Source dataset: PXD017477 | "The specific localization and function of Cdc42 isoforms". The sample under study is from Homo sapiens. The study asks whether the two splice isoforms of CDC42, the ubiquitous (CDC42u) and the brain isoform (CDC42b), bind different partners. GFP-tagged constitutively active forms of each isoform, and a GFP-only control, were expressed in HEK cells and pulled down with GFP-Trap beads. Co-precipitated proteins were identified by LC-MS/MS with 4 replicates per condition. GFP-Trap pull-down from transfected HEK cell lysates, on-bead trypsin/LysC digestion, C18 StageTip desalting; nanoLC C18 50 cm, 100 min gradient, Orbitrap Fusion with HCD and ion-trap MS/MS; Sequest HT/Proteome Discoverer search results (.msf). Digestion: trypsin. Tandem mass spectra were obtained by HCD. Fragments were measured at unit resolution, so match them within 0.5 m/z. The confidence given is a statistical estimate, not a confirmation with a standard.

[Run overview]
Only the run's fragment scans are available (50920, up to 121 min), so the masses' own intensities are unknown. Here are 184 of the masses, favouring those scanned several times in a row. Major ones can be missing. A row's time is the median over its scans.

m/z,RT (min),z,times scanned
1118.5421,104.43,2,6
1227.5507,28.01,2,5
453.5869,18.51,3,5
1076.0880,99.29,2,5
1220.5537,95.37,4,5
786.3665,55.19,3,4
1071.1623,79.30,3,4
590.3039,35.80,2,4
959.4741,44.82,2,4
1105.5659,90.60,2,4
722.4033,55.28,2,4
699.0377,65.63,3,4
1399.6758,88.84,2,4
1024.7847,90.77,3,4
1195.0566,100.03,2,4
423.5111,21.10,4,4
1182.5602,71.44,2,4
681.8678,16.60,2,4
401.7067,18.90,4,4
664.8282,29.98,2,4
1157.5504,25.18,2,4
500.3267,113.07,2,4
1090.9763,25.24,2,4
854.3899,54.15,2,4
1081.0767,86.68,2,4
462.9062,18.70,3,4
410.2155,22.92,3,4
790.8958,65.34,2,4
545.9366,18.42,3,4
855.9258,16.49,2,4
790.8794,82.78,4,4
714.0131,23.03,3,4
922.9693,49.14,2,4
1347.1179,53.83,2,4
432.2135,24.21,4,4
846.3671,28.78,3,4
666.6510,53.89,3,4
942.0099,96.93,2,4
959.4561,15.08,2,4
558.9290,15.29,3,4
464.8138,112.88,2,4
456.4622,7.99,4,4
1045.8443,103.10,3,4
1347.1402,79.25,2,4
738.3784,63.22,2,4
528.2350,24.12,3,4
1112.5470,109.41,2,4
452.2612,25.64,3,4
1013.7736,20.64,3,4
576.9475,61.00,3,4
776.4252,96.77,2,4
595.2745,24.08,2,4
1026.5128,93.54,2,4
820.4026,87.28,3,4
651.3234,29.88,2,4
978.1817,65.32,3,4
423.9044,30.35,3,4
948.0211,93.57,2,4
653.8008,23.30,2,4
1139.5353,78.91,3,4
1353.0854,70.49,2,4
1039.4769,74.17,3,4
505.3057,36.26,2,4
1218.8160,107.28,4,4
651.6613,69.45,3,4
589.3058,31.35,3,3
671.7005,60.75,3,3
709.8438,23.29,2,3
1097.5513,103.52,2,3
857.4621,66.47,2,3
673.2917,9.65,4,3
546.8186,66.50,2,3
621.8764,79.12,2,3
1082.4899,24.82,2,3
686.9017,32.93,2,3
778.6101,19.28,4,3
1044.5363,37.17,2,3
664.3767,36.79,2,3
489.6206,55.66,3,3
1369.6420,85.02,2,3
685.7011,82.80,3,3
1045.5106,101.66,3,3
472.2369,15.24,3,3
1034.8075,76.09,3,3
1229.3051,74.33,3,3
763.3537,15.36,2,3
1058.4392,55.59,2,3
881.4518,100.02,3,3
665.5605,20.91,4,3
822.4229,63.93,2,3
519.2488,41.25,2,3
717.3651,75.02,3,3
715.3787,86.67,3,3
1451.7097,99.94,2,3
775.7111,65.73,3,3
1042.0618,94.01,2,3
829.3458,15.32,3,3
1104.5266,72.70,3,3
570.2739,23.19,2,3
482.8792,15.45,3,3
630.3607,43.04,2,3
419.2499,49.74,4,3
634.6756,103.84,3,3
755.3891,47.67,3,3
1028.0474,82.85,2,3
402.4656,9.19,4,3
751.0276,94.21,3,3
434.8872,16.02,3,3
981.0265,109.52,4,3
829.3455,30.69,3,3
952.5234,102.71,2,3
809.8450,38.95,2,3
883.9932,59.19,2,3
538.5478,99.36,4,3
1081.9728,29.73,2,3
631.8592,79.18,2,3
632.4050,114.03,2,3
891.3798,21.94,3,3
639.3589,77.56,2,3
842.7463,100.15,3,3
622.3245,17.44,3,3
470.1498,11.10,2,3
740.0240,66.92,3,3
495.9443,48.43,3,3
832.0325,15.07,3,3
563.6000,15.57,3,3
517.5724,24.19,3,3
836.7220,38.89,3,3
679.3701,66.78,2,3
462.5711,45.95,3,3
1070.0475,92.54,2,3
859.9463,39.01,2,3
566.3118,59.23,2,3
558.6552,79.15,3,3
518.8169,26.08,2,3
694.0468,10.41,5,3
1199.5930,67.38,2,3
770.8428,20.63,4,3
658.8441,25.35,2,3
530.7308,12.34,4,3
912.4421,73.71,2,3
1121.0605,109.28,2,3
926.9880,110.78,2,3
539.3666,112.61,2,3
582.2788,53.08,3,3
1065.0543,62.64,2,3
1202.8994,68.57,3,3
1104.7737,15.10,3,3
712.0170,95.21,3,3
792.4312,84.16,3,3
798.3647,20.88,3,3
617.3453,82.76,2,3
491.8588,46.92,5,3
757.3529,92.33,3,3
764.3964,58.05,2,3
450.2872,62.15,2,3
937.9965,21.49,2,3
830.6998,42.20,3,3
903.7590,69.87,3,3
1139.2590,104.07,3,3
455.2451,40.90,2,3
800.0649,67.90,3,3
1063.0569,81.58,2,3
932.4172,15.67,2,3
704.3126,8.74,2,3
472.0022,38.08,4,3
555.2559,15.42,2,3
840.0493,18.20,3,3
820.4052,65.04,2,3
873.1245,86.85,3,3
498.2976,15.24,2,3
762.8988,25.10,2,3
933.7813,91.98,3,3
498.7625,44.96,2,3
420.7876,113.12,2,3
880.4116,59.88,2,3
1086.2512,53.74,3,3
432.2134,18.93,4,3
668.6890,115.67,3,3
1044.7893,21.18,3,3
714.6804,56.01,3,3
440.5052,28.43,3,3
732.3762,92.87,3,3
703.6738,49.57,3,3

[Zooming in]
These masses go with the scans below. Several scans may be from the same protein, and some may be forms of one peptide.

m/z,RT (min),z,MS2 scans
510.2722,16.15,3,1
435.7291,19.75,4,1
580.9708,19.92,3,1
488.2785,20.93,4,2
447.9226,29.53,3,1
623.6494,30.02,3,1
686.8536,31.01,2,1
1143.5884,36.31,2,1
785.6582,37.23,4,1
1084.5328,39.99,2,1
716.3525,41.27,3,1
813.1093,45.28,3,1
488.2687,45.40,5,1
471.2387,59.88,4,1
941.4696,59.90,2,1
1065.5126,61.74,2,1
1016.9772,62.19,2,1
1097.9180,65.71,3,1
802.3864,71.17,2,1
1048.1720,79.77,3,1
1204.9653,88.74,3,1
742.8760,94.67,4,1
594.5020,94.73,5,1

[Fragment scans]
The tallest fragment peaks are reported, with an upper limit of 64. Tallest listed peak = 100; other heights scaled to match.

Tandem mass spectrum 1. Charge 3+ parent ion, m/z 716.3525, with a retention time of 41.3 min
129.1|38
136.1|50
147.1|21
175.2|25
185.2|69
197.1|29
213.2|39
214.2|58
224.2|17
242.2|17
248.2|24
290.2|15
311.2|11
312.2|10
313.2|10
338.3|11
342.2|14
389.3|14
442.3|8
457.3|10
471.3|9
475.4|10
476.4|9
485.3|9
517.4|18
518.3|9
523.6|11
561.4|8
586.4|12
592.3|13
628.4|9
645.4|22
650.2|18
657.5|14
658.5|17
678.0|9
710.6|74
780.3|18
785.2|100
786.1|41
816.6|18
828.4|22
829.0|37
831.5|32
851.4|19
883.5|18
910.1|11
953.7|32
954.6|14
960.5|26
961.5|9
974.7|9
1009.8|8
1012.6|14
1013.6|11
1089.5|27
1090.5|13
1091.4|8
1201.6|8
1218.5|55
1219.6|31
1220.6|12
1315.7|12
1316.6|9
Putative peptide: QISYSPGVCSIEHQQEITK
Match probability: 0.90
Protein: Serine/threonine-protein kinase MRCK alpha (CDC42BPA, Q5VT25)
Ion assignments: y1 = 147.1 | y2 = 248.2 | y7 = 883.5 | y7++ = 442.3 | y8 = 1012.6 | y11 = 1315.7 | y11++ = 658.5 | y14++ = 785.2 | y15++ = 828.4 | y16++ = 910.1 | y17++ = 953.7 | y18++ = 1009.8 | b2 = 242.2 | y1-H2O = 129.1 | b2-H2O = 224.2 | b3-H2O = 311.2 | a2 = 214.2 | prec-H2O+++ = 710.6 | imm Y = 136.1 | y8 M+1 = 1013.6 | y11 M+1 = 1316.6

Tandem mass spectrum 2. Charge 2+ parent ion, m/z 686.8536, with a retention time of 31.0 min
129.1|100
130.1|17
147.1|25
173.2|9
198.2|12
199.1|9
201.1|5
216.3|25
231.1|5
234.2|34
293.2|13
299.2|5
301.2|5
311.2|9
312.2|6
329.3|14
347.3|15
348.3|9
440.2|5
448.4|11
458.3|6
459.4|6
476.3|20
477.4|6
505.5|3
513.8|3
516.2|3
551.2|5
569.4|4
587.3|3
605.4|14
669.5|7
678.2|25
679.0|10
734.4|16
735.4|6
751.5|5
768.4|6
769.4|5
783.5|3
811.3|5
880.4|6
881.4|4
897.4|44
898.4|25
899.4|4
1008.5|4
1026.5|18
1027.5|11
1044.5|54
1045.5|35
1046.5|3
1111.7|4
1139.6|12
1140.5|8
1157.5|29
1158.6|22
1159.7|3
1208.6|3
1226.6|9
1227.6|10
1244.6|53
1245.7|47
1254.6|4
Putative peptide: KSIFYEEELSK
Match probability: 0.99
Protein: Serine/threonine-protein kinase MRCK alpha (CDC42BPA, Q5VT25)
Ion assignments: y1 = 147.1 | y2 = 234.2 | y3 = 347.3 | y5 = 605.4 | y6 = 734.4 | y7 = 897.4 | y8 = 1044.5 | y9 = 1157.5 | y10 = 1244.6 | b2 = 216.3 | b3 = 329.3 | b6 = 768.4 | b8 = 1026.5 | b9 = 1139.6 | b10 = 1226.6 | y1-H2O = 129.1 | y5-H2O = 587.3 | y10-NH3 = 1227.6 | b2-H2O = 198.2 | b3-H2O = 311.2 | b6-NH3 = 751.5 | b8-H2O = 1008.5 | b10-H2O = 1208.6 | a3 = 301.2 | a4 = 448.4 | a9 = 1111.7 | y4 or b4 = 476.3 | prec-H2O++ = 678.2 | y6 M+1 = 735.4 | y7 M+1 = 898.4 | y8 M+1 = 1045.5 | y9 M+1 = 1158.6 | y10 M+1 = 1245.7

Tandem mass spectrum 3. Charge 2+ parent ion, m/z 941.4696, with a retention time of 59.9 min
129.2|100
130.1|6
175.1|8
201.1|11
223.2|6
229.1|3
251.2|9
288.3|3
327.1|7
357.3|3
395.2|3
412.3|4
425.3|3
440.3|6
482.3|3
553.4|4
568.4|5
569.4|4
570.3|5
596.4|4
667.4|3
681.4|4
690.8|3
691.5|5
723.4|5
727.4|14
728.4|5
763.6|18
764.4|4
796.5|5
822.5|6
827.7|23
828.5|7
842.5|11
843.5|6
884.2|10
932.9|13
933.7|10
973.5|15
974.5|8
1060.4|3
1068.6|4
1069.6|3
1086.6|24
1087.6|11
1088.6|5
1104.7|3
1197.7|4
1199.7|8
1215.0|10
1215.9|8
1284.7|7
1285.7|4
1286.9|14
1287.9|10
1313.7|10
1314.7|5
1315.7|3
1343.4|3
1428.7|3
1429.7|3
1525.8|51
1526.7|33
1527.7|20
Putative peptide: DIKPDNILMDMNGHIR
Match probability: 0.99
Protein: Serine/threonine-protein kinase MRCK alpha (CDC42BPA, Q5VT25)
Ion assignments: y1 = 175.1 | y2 = 288.3 | y3 = 425.3 | y4 = 482.3 | y5 = 596.4 | y6 = 727.4 | y7 = 842.5 | y8 = 973.5 | y9 = 1086.6 | y10 = 1199.7 | y11 = 1313.7 | y12 = 1428.7 | y13 = 1525.8 | y13++ = 763.6 | y14++ = 827.7 | y15++ = 884.2 | b2 = 229.1 | b3 = 357.3 | b7 = 796.5 | y9-H2O = 1068.6 | a2 = 201.1 | prec-H2O++ = 932.9 | y6 M+1 = 728.4 | y7 M+1 = 843.5 | y8 M+1 = 974.5 | y9 M+1 = 1087.6 | y11 M+1 = 1314.7 | y12 M+1 = 1429.7 | y13 M+1 = 1526.7

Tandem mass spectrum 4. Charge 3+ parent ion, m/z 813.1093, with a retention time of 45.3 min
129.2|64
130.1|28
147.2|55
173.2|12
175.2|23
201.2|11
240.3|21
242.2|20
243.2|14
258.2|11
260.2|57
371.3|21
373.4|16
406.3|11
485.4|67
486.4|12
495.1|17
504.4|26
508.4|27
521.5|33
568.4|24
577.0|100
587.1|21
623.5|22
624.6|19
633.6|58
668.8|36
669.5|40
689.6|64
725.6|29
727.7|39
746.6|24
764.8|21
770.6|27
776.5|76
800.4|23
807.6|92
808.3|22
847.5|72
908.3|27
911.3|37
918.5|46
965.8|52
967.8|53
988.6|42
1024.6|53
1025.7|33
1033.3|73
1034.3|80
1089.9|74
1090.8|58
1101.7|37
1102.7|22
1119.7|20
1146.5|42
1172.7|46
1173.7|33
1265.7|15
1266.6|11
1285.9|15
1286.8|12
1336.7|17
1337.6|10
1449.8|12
Putative peptide: KELHDSEGQQLALNKEIMILK
Match probability: 0.99
Protein: Serine/threonine-protein kinase MRCK alpha (CDC42BPA, Q5VT25)
Ion assignments: y1 = 147.2 | y2 = 260.2 | y3 = 373.4 | y4 = 504.4 | y6 = 746.6 | y8 = 988.6 | y8++ = 495.1 | y9 = 1101.7 | y10 = 1172.7 | y10++ = 587.1 | y11 = 1285.9 | y14++ = 800.4 | y16++ = 908.3 | y17++ = 965.8 | y18++ = 1034.3 | y19+++ = 727.7 | y20+++ = 770.6 | b2 = 258.2 | b3 = 371.3 | b4 = 508.4 | b5 = 623.5 | b9 = 1024.6 | b11 = 1265.7 | b11++ = 633.6 | b12 = 1336.7 | b12++ = 668.8 | b13 = 1449.8 | b13++ = 725.6 | b16++ = 911.3 | b17++ = 967.8 | b18++ = 1033.3 | b19++ = 1089.9 | b20++ = 1146.5 | y1-H2O = 129.2 | y2-H2O = 242.2 | b10++ or y15+++ = 577.0 | b9 M+1 = 1025.7 | y9 M+1 = 1102.7 | y10 M+1 = 1173.7 | b11 M+1 = 1266.6 | y11 M+1 = 1286.8 | b12 M+1 = 1337.6

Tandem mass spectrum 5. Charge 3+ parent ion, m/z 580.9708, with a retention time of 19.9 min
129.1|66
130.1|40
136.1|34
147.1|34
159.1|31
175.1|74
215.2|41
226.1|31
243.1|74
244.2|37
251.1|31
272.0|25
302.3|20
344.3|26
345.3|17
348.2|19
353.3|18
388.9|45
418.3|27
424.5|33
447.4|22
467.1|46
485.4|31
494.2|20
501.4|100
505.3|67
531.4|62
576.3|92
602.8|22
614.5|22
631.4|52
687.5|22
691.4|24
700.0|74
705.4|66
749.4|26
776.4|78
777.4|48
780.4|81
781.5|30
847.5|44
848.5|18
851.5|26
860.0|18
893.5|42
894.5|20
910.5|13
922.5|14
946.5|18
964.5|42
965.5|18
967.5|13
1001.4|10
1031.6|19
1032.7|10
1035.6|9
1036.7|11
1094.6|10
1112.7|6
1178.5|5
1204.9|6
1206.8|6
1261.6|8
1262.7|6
Putative peptide: LEVHTEALAAEASKDR at M+1
Match probability: 0.99
Protein: Serine/threonine-protein kinase MRCK alpha (CDC42BPA, Q5VT25)
Ion assignments: y1 = 175.1 | y3 = 418.3 | y4 = 505.3 | y5 = 576.3 | y6 = 705.4 | y6++ = 353.3 | y7 = 776.4 | y7++ = 388.9 | y8 = 847.5 | y8++ = 424.5 | y10 = 1031.6 | y12 = 1261.6 | y12++ = 631.4 | y13++ = 700.0 | y13+++ = 467.1 | y14++ = 749.4 | b2 = 243.1 | b7 = 780.4 | b8 = 893.5 | b8++ = 447.4 | b9 = 964.5 | b10 = 1035.6 | b9-H2O = 946.5 | a2 = 215.2 | y7 M+1 = 777.4 | b7 M+1 = 781.5 | y8 M+1 = 848.5 | b8 M+1 = 894.5 | b9 M+1 = 965.5 | y10 M+1 = 1032.7 | y12 M+1 = 1262.7

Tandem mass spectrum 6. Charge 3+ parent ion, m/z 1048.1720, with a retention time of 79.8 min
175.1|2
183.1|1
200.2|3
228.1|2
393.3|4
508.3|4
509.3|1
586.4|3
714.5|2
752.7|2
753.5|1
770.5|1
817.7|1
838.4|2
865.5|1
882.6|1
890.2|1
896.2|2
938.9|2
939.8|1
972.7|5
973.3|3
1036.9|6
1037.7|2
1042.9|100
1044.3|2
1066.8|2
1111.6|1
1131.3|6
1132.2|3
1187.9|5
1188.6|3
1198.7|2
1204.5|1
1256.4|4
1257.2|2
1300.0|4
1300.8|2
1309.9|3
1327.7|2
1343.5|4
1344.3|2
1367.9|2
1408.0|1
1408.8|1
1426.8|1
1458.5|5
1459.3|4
Putative peptide: QVTESSHLEQQLEEANAVRQELDDAFR
Match probability: 0.99
Protein: Serine/threonine-protein kinase MRCK alpha (CDC42BPA, Q5VT25)
Ion assignments: y3 = 393.3 | y4 = 508.3 | y13++ = 752.7 | y20++ = 1187.9 | y21++ = 1256.4 | y22++ = 1300.0 | y23++ = 1343.5 | y25++ = 1458.5 | y25+++ = 972.7 | a2 = 200.2 | y4 M+1 = 509.3

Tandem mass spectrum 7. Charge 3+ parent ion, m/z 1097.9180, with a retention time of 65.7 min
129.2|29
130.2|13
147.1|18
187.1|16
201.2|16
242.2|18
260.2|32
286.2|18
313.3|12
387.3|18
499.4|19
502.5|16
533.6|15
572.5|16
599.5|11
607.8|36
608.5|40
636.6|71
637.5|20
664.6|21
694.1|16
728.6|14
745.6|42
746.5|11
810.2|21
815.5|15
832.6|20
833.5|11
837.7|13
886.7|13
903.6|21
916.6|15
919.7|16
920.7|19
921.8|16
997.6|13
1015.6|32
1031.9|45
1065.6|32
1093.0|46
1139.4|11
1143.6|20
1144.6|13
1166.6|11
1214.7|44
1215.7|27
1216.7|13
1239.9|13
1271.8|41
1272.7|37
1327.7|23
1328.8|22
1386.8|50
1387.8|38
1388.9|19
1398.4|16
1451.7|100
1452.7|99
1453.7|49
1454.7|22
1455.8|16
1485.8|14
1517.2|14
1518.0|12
Putative peptide: KLQESTQTVQALQYSTVDGPLTASKDLEIK
Match probability: 0.99
Protein: Serine/threonine-protein kinase MRCK alpha (CDC42BPA, Q5VT25)
Ion assignments: y1 = 147.1 | y2 = 260.2 | y6 = 745.6 | y7 = 832.6 | y8 = 903.6 | y11 = 1214.7 | y12 = 1271.8 | y12++ = 636.6 | y13 = 1386.8 | y13++ = 694.1 | y14 = 1485.8 | y16++ = 837.7 | y21++ = 1139.4 | b2 = 242.2 | b4 = 499.4 | b7 = 815.5 | b8 = 916.6 | b9 = 1015.6 | b10 = 1143.6 | b10++ = 572.5 | b12 = 1327.7 | b12++ = 664.6 | b13++ = 728.6 | b14++ = 810.2 | y1-H2O = 129.2 | b9-H2O = 997.6 | b11++ or y11++ = 607.8 | y6 M+1 = 746.5 | y7 M+1 = 833.5 | y11 M+1 = 1215.7 | y12 M+1 = 1272.7 | b12 M+1 = 1328.8 | y13 M+1 = 1387.8

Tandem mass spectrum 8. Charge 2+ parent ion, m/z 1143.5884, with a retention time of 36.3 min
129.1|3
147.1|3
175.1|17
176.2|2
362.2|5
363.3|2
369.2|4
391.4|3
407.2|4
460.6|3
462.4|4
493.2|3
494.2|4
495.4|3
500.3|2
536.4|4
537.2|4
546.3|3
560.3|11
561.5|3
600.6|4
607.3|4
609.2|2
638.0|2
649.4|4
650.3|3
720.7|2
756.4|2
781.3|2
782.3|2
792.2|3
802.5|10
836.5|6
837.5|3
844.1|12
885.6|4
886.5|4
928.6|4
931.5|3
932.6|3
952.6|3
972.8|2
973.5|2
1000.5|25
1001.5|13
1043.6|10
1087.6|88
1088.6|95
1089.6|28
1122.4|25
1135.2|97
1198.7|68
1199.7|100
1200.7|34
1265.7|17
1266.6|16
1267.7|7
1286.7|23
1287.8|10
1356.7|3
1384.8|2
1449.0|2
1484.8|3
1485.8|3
Putative peptide: TLQQEREDLNKELVQASER
Match probability: 0.99
Protein: Serine/threonine-protein kinase MRCK alpha (CDC42BPA, Q5VT25)
Ion assignments: y1 = 175.1 | y4 = 462.4 | y7 = 802.5 | y8 = 931.5 | y11 = 1286.7 | y14++ = 844.1 | b6 = 756.4 | b7 = 885.6 | b8 = 1000.5 | b12 = 1484.8 | y12-NH3 = 1384.8 | b8 M+1 = 1001.5 | y11 M+1 = 1287.8

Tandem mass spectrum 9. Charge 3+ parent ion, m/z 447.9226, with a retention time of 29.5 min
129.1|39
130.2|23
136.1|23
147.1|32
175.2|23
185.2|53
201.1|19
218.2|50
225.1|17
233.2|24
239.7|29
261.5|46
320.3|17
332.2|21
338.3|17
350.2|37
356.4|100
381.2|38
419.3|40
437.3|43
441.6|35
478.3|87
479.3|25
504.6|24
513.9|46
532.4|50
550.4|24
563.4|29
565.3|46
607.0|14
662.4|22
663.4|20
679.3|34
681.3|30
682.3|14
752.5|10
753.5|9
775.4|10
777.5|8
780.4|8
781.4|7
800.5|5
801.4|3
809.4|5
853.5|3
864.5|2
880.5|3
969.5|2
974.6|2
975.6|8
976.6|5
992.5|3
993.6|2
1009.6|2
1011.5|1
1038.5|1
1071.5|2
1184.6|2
Putative peptide: VIHSILNSPYAK
Match probability: 0.99
Protein: Tubulin gamma-1 chain (TUBG1, P23258) (or a close relative)
Ion assignments: y1 = 147.1 | y2 = 218.2 | y3 = 381.2 | y4 = 478.3 | y4++ = 239.7 | y5 = 565.3 | y6 = 679.3 | y9 = 992.5 | b3 = 350.2 | b4 = 437.3 | b5 = 550.4 | b7 = 777.5 | b8 = 864.5 | y1-H2O = 129.1 | y2-NH3 = 201.1 | y6-NH3 = 662.4 | y7-NH3 = 775.4 | y9-NH3 = 975.6 | b4-H2O = 419.3 | b5-H2O = 532.4 | a2 = 185.2 | b6++ or b3-H2O = 332.2 | imm Y = 136.1 | y4 M+1 = 479.3 | y9-NH3 M+1 = 976.6

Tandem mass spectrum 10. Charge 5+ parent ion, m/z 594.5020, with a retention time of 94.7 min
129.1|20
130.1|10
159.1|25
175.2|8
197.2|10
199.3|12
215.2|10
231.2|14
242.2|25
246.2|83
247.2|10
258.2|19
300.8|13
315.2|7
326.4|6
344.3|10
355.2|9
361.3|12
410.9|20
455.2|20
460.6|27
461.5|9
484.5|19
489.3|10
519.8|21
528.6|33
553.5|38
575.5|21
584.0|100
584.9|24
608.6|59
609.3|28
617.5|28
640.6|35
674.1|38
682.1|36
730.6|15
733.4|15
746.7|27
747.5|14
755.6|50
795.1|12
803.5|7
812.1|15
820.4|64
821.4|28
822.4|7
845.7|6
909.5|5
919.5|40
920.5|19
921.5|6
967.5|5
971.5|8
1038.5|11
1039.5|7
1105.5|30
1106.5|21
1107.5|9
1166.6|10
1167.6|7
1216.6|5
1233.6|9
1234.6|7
Putative peptide: KESVAHWEAQITEIIQWVSDEKDAR
Match probability: 0.99
Protein: Serine/threonine-protein kinase MRCK alpha (CDC42BPA, Q5VT25)
Ion assignments: y1 = 175.2 | y2 = 246.2 | y3 = 361.3 | y4 = 489.3 | y6 = 733.4 | y7 = 820.4 | y8 = 919.5 | y9 = 1105.5 | y9++ = 553.5 | y10 = 1233.6 | y10++ = 617.5 | y11++ = 674.1 | y12++ = 730.6 | y13++ = 795.1 | y14++ = 845.7 | b2 = 258.2 | b8 = 967.5 | b8++ = 484.5 | b9 = 1038.5 | b9++ = 519.8 | b10 = 1166.6 | b10++ = 584.0 | b11++ = 640.6 | b13++ = 755.6 | b14++ = 812.1 | y3-NH3 = 344.3 | y10-NH3 = 1216.6 | b12-H2O++ = 682.1 | y7++ or b7-H2O++ = 410.9 | imm W = 159.1 | y7 M+1 = 821.4 | y8 M+1 = 920.5 | b9 M+1 = 1039.5 | y9 M+1 = 1106.5 | b10 M+1 = 1167.6 | y10 M+1 = 1234.6

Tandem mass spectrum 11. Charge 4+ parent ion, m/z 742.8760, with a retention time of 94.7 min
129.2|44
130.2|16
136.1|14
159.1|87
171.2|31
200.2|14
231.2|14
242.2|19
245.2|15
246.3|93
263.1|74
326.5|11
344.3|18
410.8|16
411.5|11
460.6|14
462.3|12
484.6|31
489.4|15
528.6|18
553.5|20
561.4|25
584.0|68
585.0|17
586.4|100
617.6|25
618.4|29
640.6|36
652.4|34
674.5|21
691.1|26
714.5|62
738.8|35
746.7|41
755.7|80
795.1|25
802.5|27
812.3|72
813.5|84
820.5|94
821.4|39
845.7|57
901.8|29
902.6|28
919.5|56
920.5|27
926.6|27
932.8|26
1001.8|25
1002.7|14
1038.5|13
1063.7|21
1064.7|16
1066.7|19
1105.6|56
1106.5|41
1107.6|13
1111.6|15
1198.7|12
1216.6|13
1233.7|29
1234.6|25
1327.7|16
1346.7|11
The same neutral mass as scan 10, at another charge and at about the same time. Shared peaks include that scan's y7, y8, y9, y9++, y10, y10++, y13++ and y14++.
Putative peptide: KESVAHWEAQITEIIQWVSDEKDAR
Match probability: 0.99
Protein: Serine/threonine-protein kinase MRCK alpha (CDC42BPA, Q5VT25)
Ion assignments: y2 = 246.3 | y4 = 489.4 | y4++ = 245.2 | y5 = 618.4 | y7 = 820.5 | y8 = 919.5 | y8++ = 460.6 | y9 = 1105.6 | y9++ = 553.5 | y10 = 1233.7 | y10++ = 617.6 | y11 = 1346.7 | y13++ = 795.1 | y14++ = 845.7 | y17++ = 1001.8 | b6 = 652.4 | b8++ = 484.6 | b9 = 1038.5 | b10++ = 584.0 | b11++ = 640.6 | b12++ = 691.1 | b13++ = 755.7 | b14++ = 812.3 | b16++ = 932.8 | y3-NH3 = 344.3 | y7-H2O = 802.5 | y10-NH3 = 1216.6 | y7++ or b7-H2O++ = 410.8 | prec-H2O++++ = 738.8 | imm W = 159.1 | y7 M+1 = 821.4 | y8 M+1 = 920.5 | y9 M+1 = 1106.5 | y10 M+1 = 1234.6

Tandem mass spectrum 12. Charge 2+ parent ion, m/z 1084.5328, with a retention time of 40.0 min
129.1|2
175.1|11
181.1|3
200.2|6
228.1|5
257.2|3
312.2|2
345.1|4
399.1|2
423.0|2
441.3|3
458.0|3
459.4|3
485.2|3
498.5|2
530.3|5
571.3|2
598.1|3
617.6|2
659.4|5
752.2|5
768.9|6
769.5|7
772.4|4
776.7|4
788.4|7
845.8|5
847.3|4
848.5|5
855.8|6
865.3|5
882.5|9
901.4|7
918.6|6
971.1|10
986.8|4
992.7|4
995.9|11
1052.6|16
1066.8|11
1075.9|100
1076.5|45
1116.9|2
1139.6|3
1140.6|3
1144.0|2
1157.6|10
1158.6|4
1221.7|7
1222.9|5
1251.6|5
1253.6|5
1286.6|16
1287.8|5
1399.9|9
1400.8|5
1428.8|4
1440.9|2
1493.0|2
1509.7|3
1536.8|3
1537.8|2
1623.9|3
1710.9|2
Putative peptide: QVTESSHLEQQLEEANAVR
Match probability: 0.99
Protein: Serine/threonine-protein kinase MRCK alpha (CDC42BPA, Q5VT25)
Ion assignments: y1 = 175.1 | y3 = 345.1 | y4 = 459.4 | y5 = 530.3 | y6 = 659.4 | y7 = 788.4 | y8 = 901.4 | y10 = 1157.6 | y11 = 1286.6 | y12 = 1399.9 | y13 = 1536.8 | y13++ = 768.9 | y14 = 1623.9 | y15 = 1710.9 | y17++ = 971.1 | b2 = 228.1 | b7 = 769.5 | b8 = 882.5 | b13 = 1509.7 | y2-NH3 = 257.2 | y10-NH3 = 1140.6 | b3-NH3 = 312.2 | b7-NH3 = 752.2 | b8-NH3 = 865.3 | a2 = 200.2 | prec-H2O++ = 1075.9 | prec-NH3++ = 1076.5 | y10 M+1 = 1158.6 | y11 M+1 = 1287.8 | y12 M+1 = 1400.8 | y13 M+1 = 1537.8

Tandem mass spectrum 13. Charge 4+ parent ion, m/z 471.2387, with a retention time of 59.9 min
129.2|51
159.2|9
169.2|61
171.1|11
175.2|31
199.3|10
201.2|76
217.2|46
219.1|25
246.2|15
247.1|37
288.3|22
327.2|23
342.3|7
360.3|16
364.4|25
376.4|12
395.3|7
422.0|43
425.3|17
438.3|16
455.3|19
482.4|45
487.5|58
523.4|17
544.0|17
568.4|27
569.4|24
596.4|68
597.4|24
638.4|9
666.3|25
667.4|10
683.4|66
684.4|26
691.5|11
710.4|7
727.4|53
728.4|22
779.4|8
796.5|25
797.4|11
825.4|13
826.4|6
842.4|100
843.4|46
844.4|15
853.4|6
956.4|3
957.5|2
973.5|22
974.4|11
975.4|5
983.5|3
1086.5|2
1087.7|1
The same neutral mass as scan 3, in a different charge state and at about the same time. Recurring here: that scan's y2, y3, y4, y5, y6, y7, y8 and y9.
Putative peptide: DIKPDNILMDMNGHIR
Match probability: 0.99
Protein: Serine/threonine-protein kinase MRCK alpha (CDC42BPA, Q5VT25)
Ion assignments: y1 = 175.2 | y2 = 288.3 | y3 = 425.3 | y4 = 482.4 | y5 = 596.4 | y6 = 727.4 | y6++ = 364.4 | y7 = 842.4 | y7++ = 422.0 | y8 = 973.5 | y8++ = 487.5 | y9 = 1086.5 | y9++ = 544.0 | b6 = 683.4 | b6++ = 342.3 | b7 = 796.5 | b8++ = 455.3 | y6-NH3 = 710.4 | y7-NH3 = 825.4 | y8-NH3 = 956.4 | b6-NH3 = 666.3 | b7-NH3 = 779.4 | a2 = 201.2 | y5 M+1 = 597.4 | b6-NH3 M+1 = 667.4 | b6 M+1 = 684.4 | y6 M+1 = 728.4 | b7 M+1 = 797.4 | y7-NH3 M+1 = 826.4 | y7 M+1 = 843.4 | y8 M+1 = 974.4 | y9 M+1 = 1087.7

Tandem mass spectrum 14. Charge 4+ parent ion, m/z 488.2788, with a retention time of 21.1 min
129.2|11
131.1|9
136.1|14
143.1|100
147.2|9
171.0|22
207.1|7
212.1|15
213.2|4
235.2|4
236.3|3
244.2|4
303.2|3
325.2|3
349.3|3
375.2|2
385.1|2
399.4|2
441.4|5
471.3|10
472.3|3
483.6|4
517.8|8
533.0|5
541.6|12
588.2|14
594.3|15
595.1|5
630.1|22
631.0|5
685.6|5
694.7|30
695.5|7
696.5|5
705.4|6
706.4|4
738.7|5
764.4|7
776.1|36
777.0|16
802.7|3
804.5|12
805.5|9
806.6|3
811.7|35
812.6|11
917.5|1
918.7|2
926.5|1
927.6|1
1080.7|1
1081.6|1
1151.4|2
Putative peptide: GIGTAYEGHVRIPKPAGVK
Match probability: 0.99
Protein: Serine/threonine-protein kinase MRCK alpha (CDC42BPA, Q5VT25)
Ion assignments: y1 = 147.2 | y3 = 303.2 | y5 = 471.3 | y9++ = 483.6 | y10++ = 533.0 | y12++ = 630.1 | y13++ = 694.7 | y14++ = 776.1 | y14+++ = 517.8 | y15++ = 811.7 | y15+++ = 541.6 | y17+++ = 594.3 | b2 = 171.0 | y1-H2O = 129.2 | y13-H2O++ = 685.6 | y15-H2O++ = 802.7 | y17-H2O+++ = 588.2 | a2 = 143.1 | imm Y = 136.1 | y5 M+1 = 472.3

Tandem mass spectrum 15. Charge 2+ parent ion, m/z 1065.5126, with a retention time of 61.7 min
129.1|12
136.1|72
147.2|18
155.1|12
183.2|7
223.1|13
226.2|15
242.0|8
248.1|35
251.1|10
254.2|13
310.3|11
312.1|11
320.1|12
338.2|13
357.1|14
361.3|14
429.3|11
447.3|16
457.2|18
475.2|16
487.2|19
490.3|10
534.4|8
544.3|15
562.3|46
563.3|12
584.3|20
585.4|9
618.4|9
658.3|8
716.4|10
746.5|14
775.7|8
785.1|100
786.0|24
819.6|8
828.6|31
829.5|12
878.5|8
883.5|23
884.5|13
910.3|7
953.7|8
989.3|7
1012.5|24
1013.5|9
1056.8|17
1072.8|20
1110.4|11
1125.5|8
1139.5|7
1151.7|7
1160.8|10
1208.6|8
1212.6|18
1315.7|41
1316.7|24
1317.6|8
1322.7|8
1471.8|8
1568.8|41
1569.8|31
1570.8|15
Compared with scan 1, this peptide measures about 17.03 Da lighter. Shared peaks include that scan's y7, y8, y11, y11++, y14++, y15++, y16++ and y17++.
Putative peptide: [-17.0265]-QISYSPGVCSIEHQQEITK
Match probability: 0.90
Protein: Serine/threonine-protein kinase MRCK alpha (CDC42BPA, Q5VT25)
Ion assignments: y1 = 147.2 | y2 = 248.1 | y3 = 361.3 | y4 = 490.3 | y5 = 618.4 | y6 = 746.5 | y7 = 883.5 | y8 = 1012.5 | y9 = 1125.5 | y10 = 1212.6 | y11 = 1315.7 | y11++ = 658.3 | y13 = 1471.8 | y14 = 1568.8 | y14++ = 785.1 | y15++ = 828.6 | y16++ = 910.3 | y17++ = 953.7 | b3 = 312.1 | b4 = 475.2 | b5 = 562.3 | b7 = 716.4 | y1-H2O = 129.1 | y15-H2O++ = 819.6 | b4-H2O = 457.2 | b5-H2O = 544.3 | a4 = 447.3 | a5 = 534.4 | prec-H2O++ = 1056.8 | imm Y = 136.1 | y7 M+1 = 884.5 | y8 M+1 = 1013.5 | y11 M+1 = 1316.7 | y14 M+1 = 1569.8

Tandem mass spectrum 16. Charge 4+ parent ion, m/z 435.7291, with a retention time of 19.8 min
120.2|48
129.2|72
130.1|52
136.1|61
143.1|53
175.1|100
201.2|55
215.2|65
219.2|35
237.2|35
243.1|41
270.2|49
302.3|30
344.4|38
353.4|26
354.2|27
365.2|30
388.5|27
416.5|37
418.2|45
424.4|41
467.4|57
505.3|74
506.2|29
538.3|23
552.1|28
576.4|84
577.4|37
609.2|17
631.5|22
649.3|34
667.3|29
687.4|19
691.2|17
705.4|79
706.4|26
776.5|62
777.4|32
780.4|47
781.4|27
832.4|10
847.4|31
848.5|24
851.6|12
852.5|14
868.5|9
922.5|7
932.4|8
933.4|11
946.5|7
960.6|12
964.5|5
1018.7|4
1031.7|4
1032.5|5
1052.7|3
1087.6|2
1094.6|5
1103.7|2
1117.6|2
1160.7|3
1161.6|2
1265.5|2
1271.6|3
Putative peptide: LEVHTEALAAEASKDR
Match probability: 0.99
Protein: Serine/threonine-protein kinase MRCK alpha (CDC42BPA, Q5VT25)
Ion assignments: y1 = 175.1 | y3 = 418.2 | y4 = 505.3 | y5 = 576.4 | y6 = 705.4 | y6++ = 353.4 | y7 = 776.5 | y8 = 847.4 | y8++ = 424.4 | y9 = 960.6 | y10 = 1031.7 | y11 = 1160.7 | y12++ = 631.5 | b2 = 243.1 | b7 = 780.4 | b9 = 964.5 | y6-H2O = 687.4 | b9-H2O = 946.5 | a2 = 215.2 | y4 M+1 = 506.2 | y5 M+1 = 577.4 | y6 M+1 = 706.4 | y7 M+1 = 777.4 | b7 M+1 = 781.4 | y11 M+1 = 1161.6

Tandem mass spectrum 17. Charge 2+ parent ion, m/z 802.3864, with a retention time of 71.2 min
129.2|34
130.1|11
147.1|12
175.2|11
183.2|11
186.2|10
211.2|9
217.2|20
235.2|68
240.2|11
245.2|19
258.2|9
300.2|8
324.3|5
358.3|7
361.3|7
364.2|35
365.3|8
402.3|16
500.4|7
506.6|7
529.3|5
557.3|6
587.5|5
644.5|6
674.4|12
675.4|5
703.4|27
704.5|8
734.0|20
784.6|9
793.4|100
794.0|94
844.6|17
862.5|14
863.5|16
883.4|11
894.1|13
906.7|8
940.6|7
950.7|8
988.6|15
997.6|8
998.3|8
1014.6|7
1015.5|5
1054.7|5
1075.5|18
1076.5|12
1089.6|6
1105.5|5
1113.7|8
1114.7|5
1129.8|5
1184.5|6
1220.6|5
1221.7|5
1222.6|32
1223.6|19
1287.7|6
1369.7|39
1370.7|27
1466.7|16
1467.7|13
Putative peptide: HPFFSGIDWDNIR
Match probability: 0.99
Protein: Serine/threonine-protein kinase MRCK alpha (CDC42BPA, Q5VT25)
Ion assignments: y1 = 175.2 | y3 = 402.3 | y5 = 703.4 | y8 = 988.6 | y9 = 1075.5 | y10 = 1222.6 | y11 = 1369.7 | y12 = 1466.7 | y12++ = 734.0 | b2 = 235.2 | b4 = 529.3 | y4-NH3 = 500.4 | b2-H2O = 217.2 | b3-H2O = 364.2 | b8-H2O = 883.4 | b10-H2O = 1184.5 | prec-H2O++ = 793.4 | b3-H2O M+1 = 365.3 | y5 M+1 = 704.5 | y9 M+1 = 1076.5 | y10 M+1 = 1223.6 | y11 M+1 = 1370.7 | y12 M+1 = 1467.7

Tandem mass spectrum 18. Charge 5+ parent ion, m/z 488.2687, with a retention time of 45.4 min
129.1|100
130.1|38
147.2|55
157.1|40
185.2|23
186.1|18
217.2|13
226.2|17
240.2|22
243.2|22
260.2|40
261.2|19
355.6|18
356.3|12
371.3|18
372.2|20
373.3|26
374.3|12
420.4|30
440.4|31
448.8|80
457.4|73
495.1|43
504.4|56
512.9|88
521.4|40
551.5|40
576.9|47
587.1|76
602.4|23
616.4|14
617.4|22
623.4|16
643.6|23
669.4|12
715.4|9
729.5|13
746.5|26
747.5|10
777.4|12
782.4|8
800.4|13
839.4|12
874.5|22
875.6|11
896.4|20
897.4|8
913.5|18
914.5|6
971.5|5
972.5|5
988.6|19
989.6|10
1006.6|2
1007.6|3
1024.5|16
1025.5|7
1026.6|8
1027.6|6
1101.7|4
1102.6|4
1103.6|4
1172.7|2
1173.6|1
The same neutral mass as scan 4, at another charge and at about the same time. Recurring here: scan 4's y4, y6, y8, y8++, y9, y10, y10++ and y14++.
Putative peptide: KELHDSEGQQLALNKEIMILK
Match probability: 0.99
Protein: Serine/threonine-protein kinase MRCK alpha (CDC42BPA, Q5VT25)
Ion assignments: y1 = 147.2 | y2 = 260.2 | y3 = 373.3 | y4 = 504.4 | y5 = 617.4 | y6 = 746.5 | y7 = 874.5 | y8 = 988.6 | y8++ = 495.1 | y9 = 1101.7 | y9++ = 551.5 | y10 = 1172.7 | y10++ = 587.1 | y11++ = 643.6 | y14++ = 800.4 | b3 = 371.3 | b5 = 623.4 | b7 = 839.4 | b7++ = 420.4 | b8 = 896.4 | b8++ = 448.8 | b9 = 1024.5 | b9++ = 512.9 | b14++ = 782.4 | y1-H2O = 129.1 | y2-NH3 = 243.2 | y6-NH3 = 729.5 | y8-NH3 = 971.5 | b2-H2O = 240.2 | b9-H2O = 1006.6 | b9-NH3 = 1007.6 | b10++ or y15+++ = 576.9 | y6 M+1 = 747.5 | y7 M+1 = 875.6 | b8 M+1 = 897.4 | y8 M+1 = 989.6 | b9 M+1 = 1025.5 | y10 M+1 = 1173.6

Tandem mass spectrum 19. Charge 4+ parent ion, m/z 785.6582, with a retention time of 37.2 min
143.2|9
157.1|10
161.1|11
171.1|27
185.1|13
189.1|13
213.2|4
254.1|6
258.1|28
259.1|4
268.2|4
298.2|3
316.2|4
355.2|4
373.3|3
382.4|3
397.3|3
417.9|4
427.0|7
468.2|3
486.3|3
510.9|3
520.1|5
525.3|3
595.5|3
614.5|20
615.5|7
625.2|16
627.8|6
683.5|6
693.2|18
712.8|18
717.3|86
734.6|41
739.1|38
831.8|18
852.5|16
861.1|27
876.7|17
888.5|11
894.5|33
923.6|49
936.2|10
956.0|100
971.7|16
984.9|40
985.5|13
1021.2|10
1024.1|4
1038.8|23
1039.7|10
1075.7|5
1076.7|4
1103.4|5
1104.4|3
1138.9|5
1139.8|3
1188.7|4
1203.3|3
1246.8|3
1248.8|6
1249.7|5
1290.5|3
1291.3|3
Putative peptide: STSPSTSSEAEPVKTVDSTPLSVHTPTLRK
Match probability: 0.99
Protein: a variant or close relative of Serine/threonine-protein kinase MRCK alpha (CDC42BPA, Q5VT25)
Ion assignments: y5 = 614.5 | y7++ = 427.0 | y9++ = 520.1 | y11 = 1248.8 | y11++ = 625.2 | y16++ = 876.7 | y19+++ = 693.2 | y20++ = 1103.4 | y21++ = 1138.9 | y22++ = 1203.3 | y23++ = 1246.8 | y23+++ = 831.8 | y24++ = 1290.5 | y25+++ = 894.5 | y26+++ = 923.6 | y28+++ = 984.9 | b2 = 189.1 | b4 = 373.3 | b2-H2O = 171.1 | b3-H2O = 258.1 | b4-H2O = 355.2 | b8-H2O = 717.3 | a2 = 161.1 | y7 or b17++ = 852.5 | y19++ or y9 = 1038.8 | y5 M+1 = 615.5 | y11 M+1 = 1249.7

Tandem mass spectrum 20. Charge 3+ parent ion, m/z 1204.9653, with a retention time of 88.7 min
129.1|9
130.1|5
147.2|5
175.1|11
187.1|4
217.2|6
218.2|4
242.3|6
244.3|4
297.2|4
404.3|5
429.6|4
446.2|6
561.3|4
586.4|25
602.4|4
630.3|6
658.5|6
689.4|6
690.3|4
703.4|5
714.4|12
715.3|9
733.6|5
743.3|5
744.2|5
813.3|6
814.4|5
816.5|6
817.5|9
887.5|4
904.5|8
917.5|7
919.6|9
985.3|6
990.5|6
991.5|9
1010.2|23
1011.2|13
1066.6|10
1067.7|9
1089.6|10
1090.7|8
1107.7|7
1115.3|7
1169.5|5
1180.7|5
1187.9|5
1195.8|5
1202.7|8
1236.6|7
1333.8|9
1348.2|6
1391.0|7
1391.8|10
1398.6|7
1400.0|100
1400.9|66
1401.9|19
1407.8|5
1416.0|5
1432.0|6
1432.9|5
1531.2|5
Putative peptide: KLVQTYSVFPNQDEMSDVVVQPYNSLLTLKR at M+1
Match probability: 0.85
Protein: Tubulin gamma-1 chain (TUBG1, P23258)
Ion assignments: y1 = 175.1 | y5 = 630.3 | y6 = 743.3 | y9 = 1107.7 | y21+++ = 817.5 | b2 = 242.3 | b6 = 733.6 | b8 = 919.6 | b9 = 1066.6 | b12++ = 703.4 | b24++ = 1391.8 | y9-H2O = 1089.6 | b21-H2O++ = 1195.8 | y9-H2O M+1 = 1090.7

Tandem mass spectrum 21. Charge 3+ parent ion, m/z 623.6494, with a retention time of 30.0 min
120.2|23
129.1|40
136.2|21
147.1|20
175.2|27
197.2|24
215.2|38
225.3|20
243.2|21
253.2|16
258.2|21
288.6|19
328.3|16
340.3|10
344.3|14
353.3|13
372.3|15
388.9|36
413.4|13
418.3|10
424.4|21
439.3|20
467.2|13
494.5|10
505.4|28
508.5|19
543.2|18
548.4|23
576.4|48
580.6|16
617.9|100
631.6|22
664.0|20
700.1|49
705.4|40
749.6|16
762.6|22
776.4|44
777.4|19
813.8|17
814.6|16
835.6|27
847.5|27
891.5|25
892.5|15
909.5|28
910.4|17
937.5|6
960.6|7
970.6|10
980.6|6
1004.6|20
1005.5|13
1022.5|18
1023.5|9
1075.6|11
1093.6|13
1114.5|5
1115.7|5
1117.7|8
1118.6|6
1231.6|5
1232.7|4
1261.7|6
Compared with scan 16, the neutral mass is about 129.04 Da heavier. The peaks in common include that scan's y5, y6, y6++, y7, y8, y8++, y9 and y12++. Moved by the same mass: scan 16's b2 to 372.3 (b3 here), b7 to 909.5 (b8 here), b9 to 1093.6 (b10 here).
Putative peptide: ELEVHTEALAAEASKDR
Match probability: 0.99
Protein: Serine/threonine-protein kinase MRCK alpha (CDC42BPA, Q5VT25)
Ion assignments: y1 = 175.2 | y3 = 418.3 | y4 = 505.4 | y4++ = 253.2 | y5 = 576.4 | y6 = 705.4 | y6++ = 353.3 | y7 = 776.4 | y7++ = 388.9 | y8 = 847.5 | y8++ = 424.4 | y9 = 960.6 | y12 = 1261.7 | y12++ = 631.6 | y13++ = 700.1 | y13+++ = 467.2 | y14++ = 749.6 | y15+++ = 543.2 | b2 = 243.2 | b3 = 372.3 | b8 = 909.5 | b9 = 1022.5 | b10 = 1093.6 | b2-H2O = 225.3 | b8-H2O = 891.5 | b9-H2O = 1004.6 | b10-H2O = 1075.6 | a2 = 215.2 | prec-H2O+++ = 617.9 | y7 M+1 = 777.4 | b8-H2O M+1 = 892.5 | b8 M+1 = 910.4 | b9-H2O M+1 = 1005.5 | b9 M+1 = 1023.5

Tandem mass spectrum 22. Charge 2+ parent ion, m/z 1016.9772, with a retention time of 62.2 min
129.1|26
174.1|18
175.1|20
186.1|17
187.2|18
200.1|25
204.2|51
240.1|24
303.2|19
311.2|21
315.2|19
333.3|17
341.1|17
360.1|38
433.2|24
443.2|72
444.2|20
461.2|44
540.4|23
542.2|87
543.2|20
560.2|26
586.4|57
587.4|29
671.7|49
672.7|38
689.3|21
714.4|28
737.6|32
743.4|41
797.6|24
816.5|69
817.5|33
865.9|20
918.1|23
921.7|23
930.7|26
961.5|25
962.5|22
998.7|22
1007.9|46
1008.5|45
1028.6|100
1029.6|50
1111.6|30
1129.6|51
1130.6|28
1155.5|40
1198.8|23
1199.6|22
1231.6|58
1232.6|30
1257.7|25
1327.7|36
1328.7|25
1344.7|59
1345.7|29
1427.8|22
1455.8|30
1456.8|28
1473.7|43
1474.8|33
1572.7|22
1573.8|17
Putative peptide: (ac)-MEGTVESQTPDLRDVEGK
Match probability: 0.99
Protein: Leucine rich adaptor protein 1 (LURAP1, Q96LR2)
Ion assignments: y2 = 204.2 | y3 = 333.3 | y7 = 816.5 | y9 = 1028.6 | y10 = 1129.6 | y11 = 1257.7 | y12 = 1344.7 | y13 = 1473.7 | y13++ = 737.6 | y14 = 1572.7 | y17++ = 930.7 | b1 = 174.1 | b2 = 303.2 | b3 = 360.1 | b4 = 461.2 | b5 = 560.2 | b6 = 689.3 | y1-H2O = 129.1 | y2-H2O = 186.1 | y2-NH3 = 187.2 | y3-H2O = 315.2 | y10-H2O = 1111.6 | y13-H2O = 1455.8 | b4-H2O = 443.2 | b5-H2O = 542.2 | a4 = 433.2 | prec-H2O++ = 1007.9 | b4-H2O M+1 = 444.2 | b5-H2O M+1 = 543.2 | y7 M+1 = 817.5 | y9 M+1 = 1029.6 | y10 M+1 = 1130.6 | y12 M+1 = 1345.7 | y13-H2O M+1 = 1456.8 | y13 M+1 = 1474.8 | y14 M+1 = 1573.8

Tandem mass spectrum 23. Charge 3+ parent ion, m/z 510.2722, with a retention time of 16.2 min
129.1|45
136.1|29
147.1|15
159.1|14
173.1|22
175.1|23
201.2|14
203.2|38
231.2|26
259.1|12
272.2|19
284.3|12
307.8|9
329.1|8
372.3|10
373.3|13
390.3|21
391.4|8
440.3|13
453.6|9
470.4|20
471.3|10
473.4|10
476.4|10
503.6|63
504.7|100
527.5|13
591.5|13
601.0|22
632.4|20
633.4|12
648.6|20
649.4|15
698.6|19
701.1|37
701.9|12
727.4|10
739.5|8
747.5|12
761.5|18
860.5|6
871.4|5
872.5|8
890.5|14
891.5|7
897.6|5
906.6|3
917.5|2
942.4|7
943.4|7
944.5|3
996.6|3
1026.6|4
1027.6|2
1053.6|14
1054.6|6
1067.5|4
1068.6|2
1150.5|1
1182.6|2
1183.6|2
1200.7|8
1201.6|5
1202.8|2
Against scan 2, this peptide measures about 156.10 Da heavier. Shared peaks include scan 2's b3 and b8. Moved by the same mass: scan 2's y2 to 390.3 (y3 here), y5 to 761.5 (y6 here), y6 to 890.5 (y7 here), y7 to 1053.6 (y8 here), y8 to 1200.7 (y9 here).
Putative peptide: KSIFYEEELSKR
Match probability: 0.99
Protein: Serine/threonine-protein kinase MRCK alpha (CDC42BPA, Q5VT25)
Ion assignments: y1 = 175.1 | y3 = 390.3 | y5 = 632.4 | y6 = 761.5 | y7 = 890.5 | y8 = 1053.6 | y8++ = 527.5 | y9 = 1200.7 | y9++ = 601.0 | y11++ = 701.1 | b3 = 329.1 | b4 = 476.4 | b7 = 897.6 | b8 = 1026.6 | y3-NH3 = 373.3 | y7-H2O = 872.5 | y9-H2O = 1182.6 | b7-H2O++ = 440.3 | y6-H2O++ or y3-H2O = 372.3 | prec-H2O+++ = 504.7 | imm Y = 136.1 | y3 M+1 = 391.4 | y7 M+1 = 891.5 | b8 M+1 = 1027.6 | y8 M+1 = 1054.6 | y9-H2O M+1 = 1183.6 | y9 M+1 = 1201.6

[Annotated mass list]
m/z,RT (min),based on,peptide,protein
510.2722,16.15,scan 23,KSIFYEEELSKR,CDC42BPA
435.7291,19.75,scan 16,LEVHTEALAAEASKDR,CDC42BPA
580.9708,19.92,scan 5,LEVHTEALAAEASKDR at M+1,CDC42BPA
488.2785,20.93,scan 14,GIGTAYEGHVRIPKPAGVK,CDC42BPA
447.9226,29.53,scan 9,VIHSILNSPYAK,TUBG1 (or a close relative)
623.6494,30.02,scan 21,ELEVHTEALAAEASKDR,CDC42BPA
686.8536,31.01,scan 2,KSIFYEEELSK,CDC42BPA
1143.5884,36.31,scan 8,TLQQEREDLNKELVQASER,CDC42BPA
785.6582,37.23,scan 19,STSPSTSSEAEPVKTVDSTPLSVHTPTLRK,a variant or close relative of CDC42BPA
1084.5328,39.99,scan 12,QVTESSHLEQQLEEANAVR,CDC42BPA
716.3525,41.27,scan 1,QISYSPGVCSIEHQQEITK,CDC42BPA
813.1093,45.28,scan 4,KELHDSEGQQLALNKEIMILK,CDC42BPA
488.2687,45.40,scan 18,KELHDSEGQQLALNKEIMILK,CDC42BPA
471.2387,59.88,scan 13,DIKPDNILMDMNGHIR,CDC42BPA
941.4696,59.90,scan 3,DIKPDNILMDMNGHIR,CDC42BPA
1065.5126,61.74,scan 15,[-17.0265]-QISYSPGVCSIEHQQEITK,CDC42BPA
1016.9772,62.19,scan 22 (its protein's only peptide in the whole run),(ac)-MEGTVESQTPDLRDVEGK,LURAP1 (rests on one peptide)
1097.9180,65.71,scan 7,KLQESTQTVQALQYSTVDGPLTASKDLEIK,CDC42BPA
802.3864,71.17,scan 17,HPFFSGIDWDNIR,CDC42BPA
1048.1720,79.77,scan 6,QVTESSHLEQQLEEANAVRQELDDAFR,CDC42BPA
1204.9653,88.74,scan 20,KLVQTYSVFPNQDEMSDVVVQPYNSLLTLKR at M+1,TUBG1
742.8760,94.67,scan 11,KESVAHWEAQITEIIQWVSDEKDAR,CDC42BPA
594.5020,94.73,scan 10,KESVAHWEAQITEIIQWVSDEKDAR,CDC42BPA

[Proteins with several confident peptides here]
- Scans 1, 2, 3, 4, 5, 6, 7, 8, 10, 11, 12, 13, 14, 15, 16, 17, 18, 19, 21 and 23: 15 peptides of Serine/threonine-protein kinase MRCK alpha (CDC42BPA, Q5VT25) or of its close relatives.
- Scans 9 and 20: 2 peptides of Tubulin gamma-1 chain (TUBG1, P23258). These scans cover residues 73-84 and 164-194 of its 451 residues. 1 of the peptides could also come from a close relative.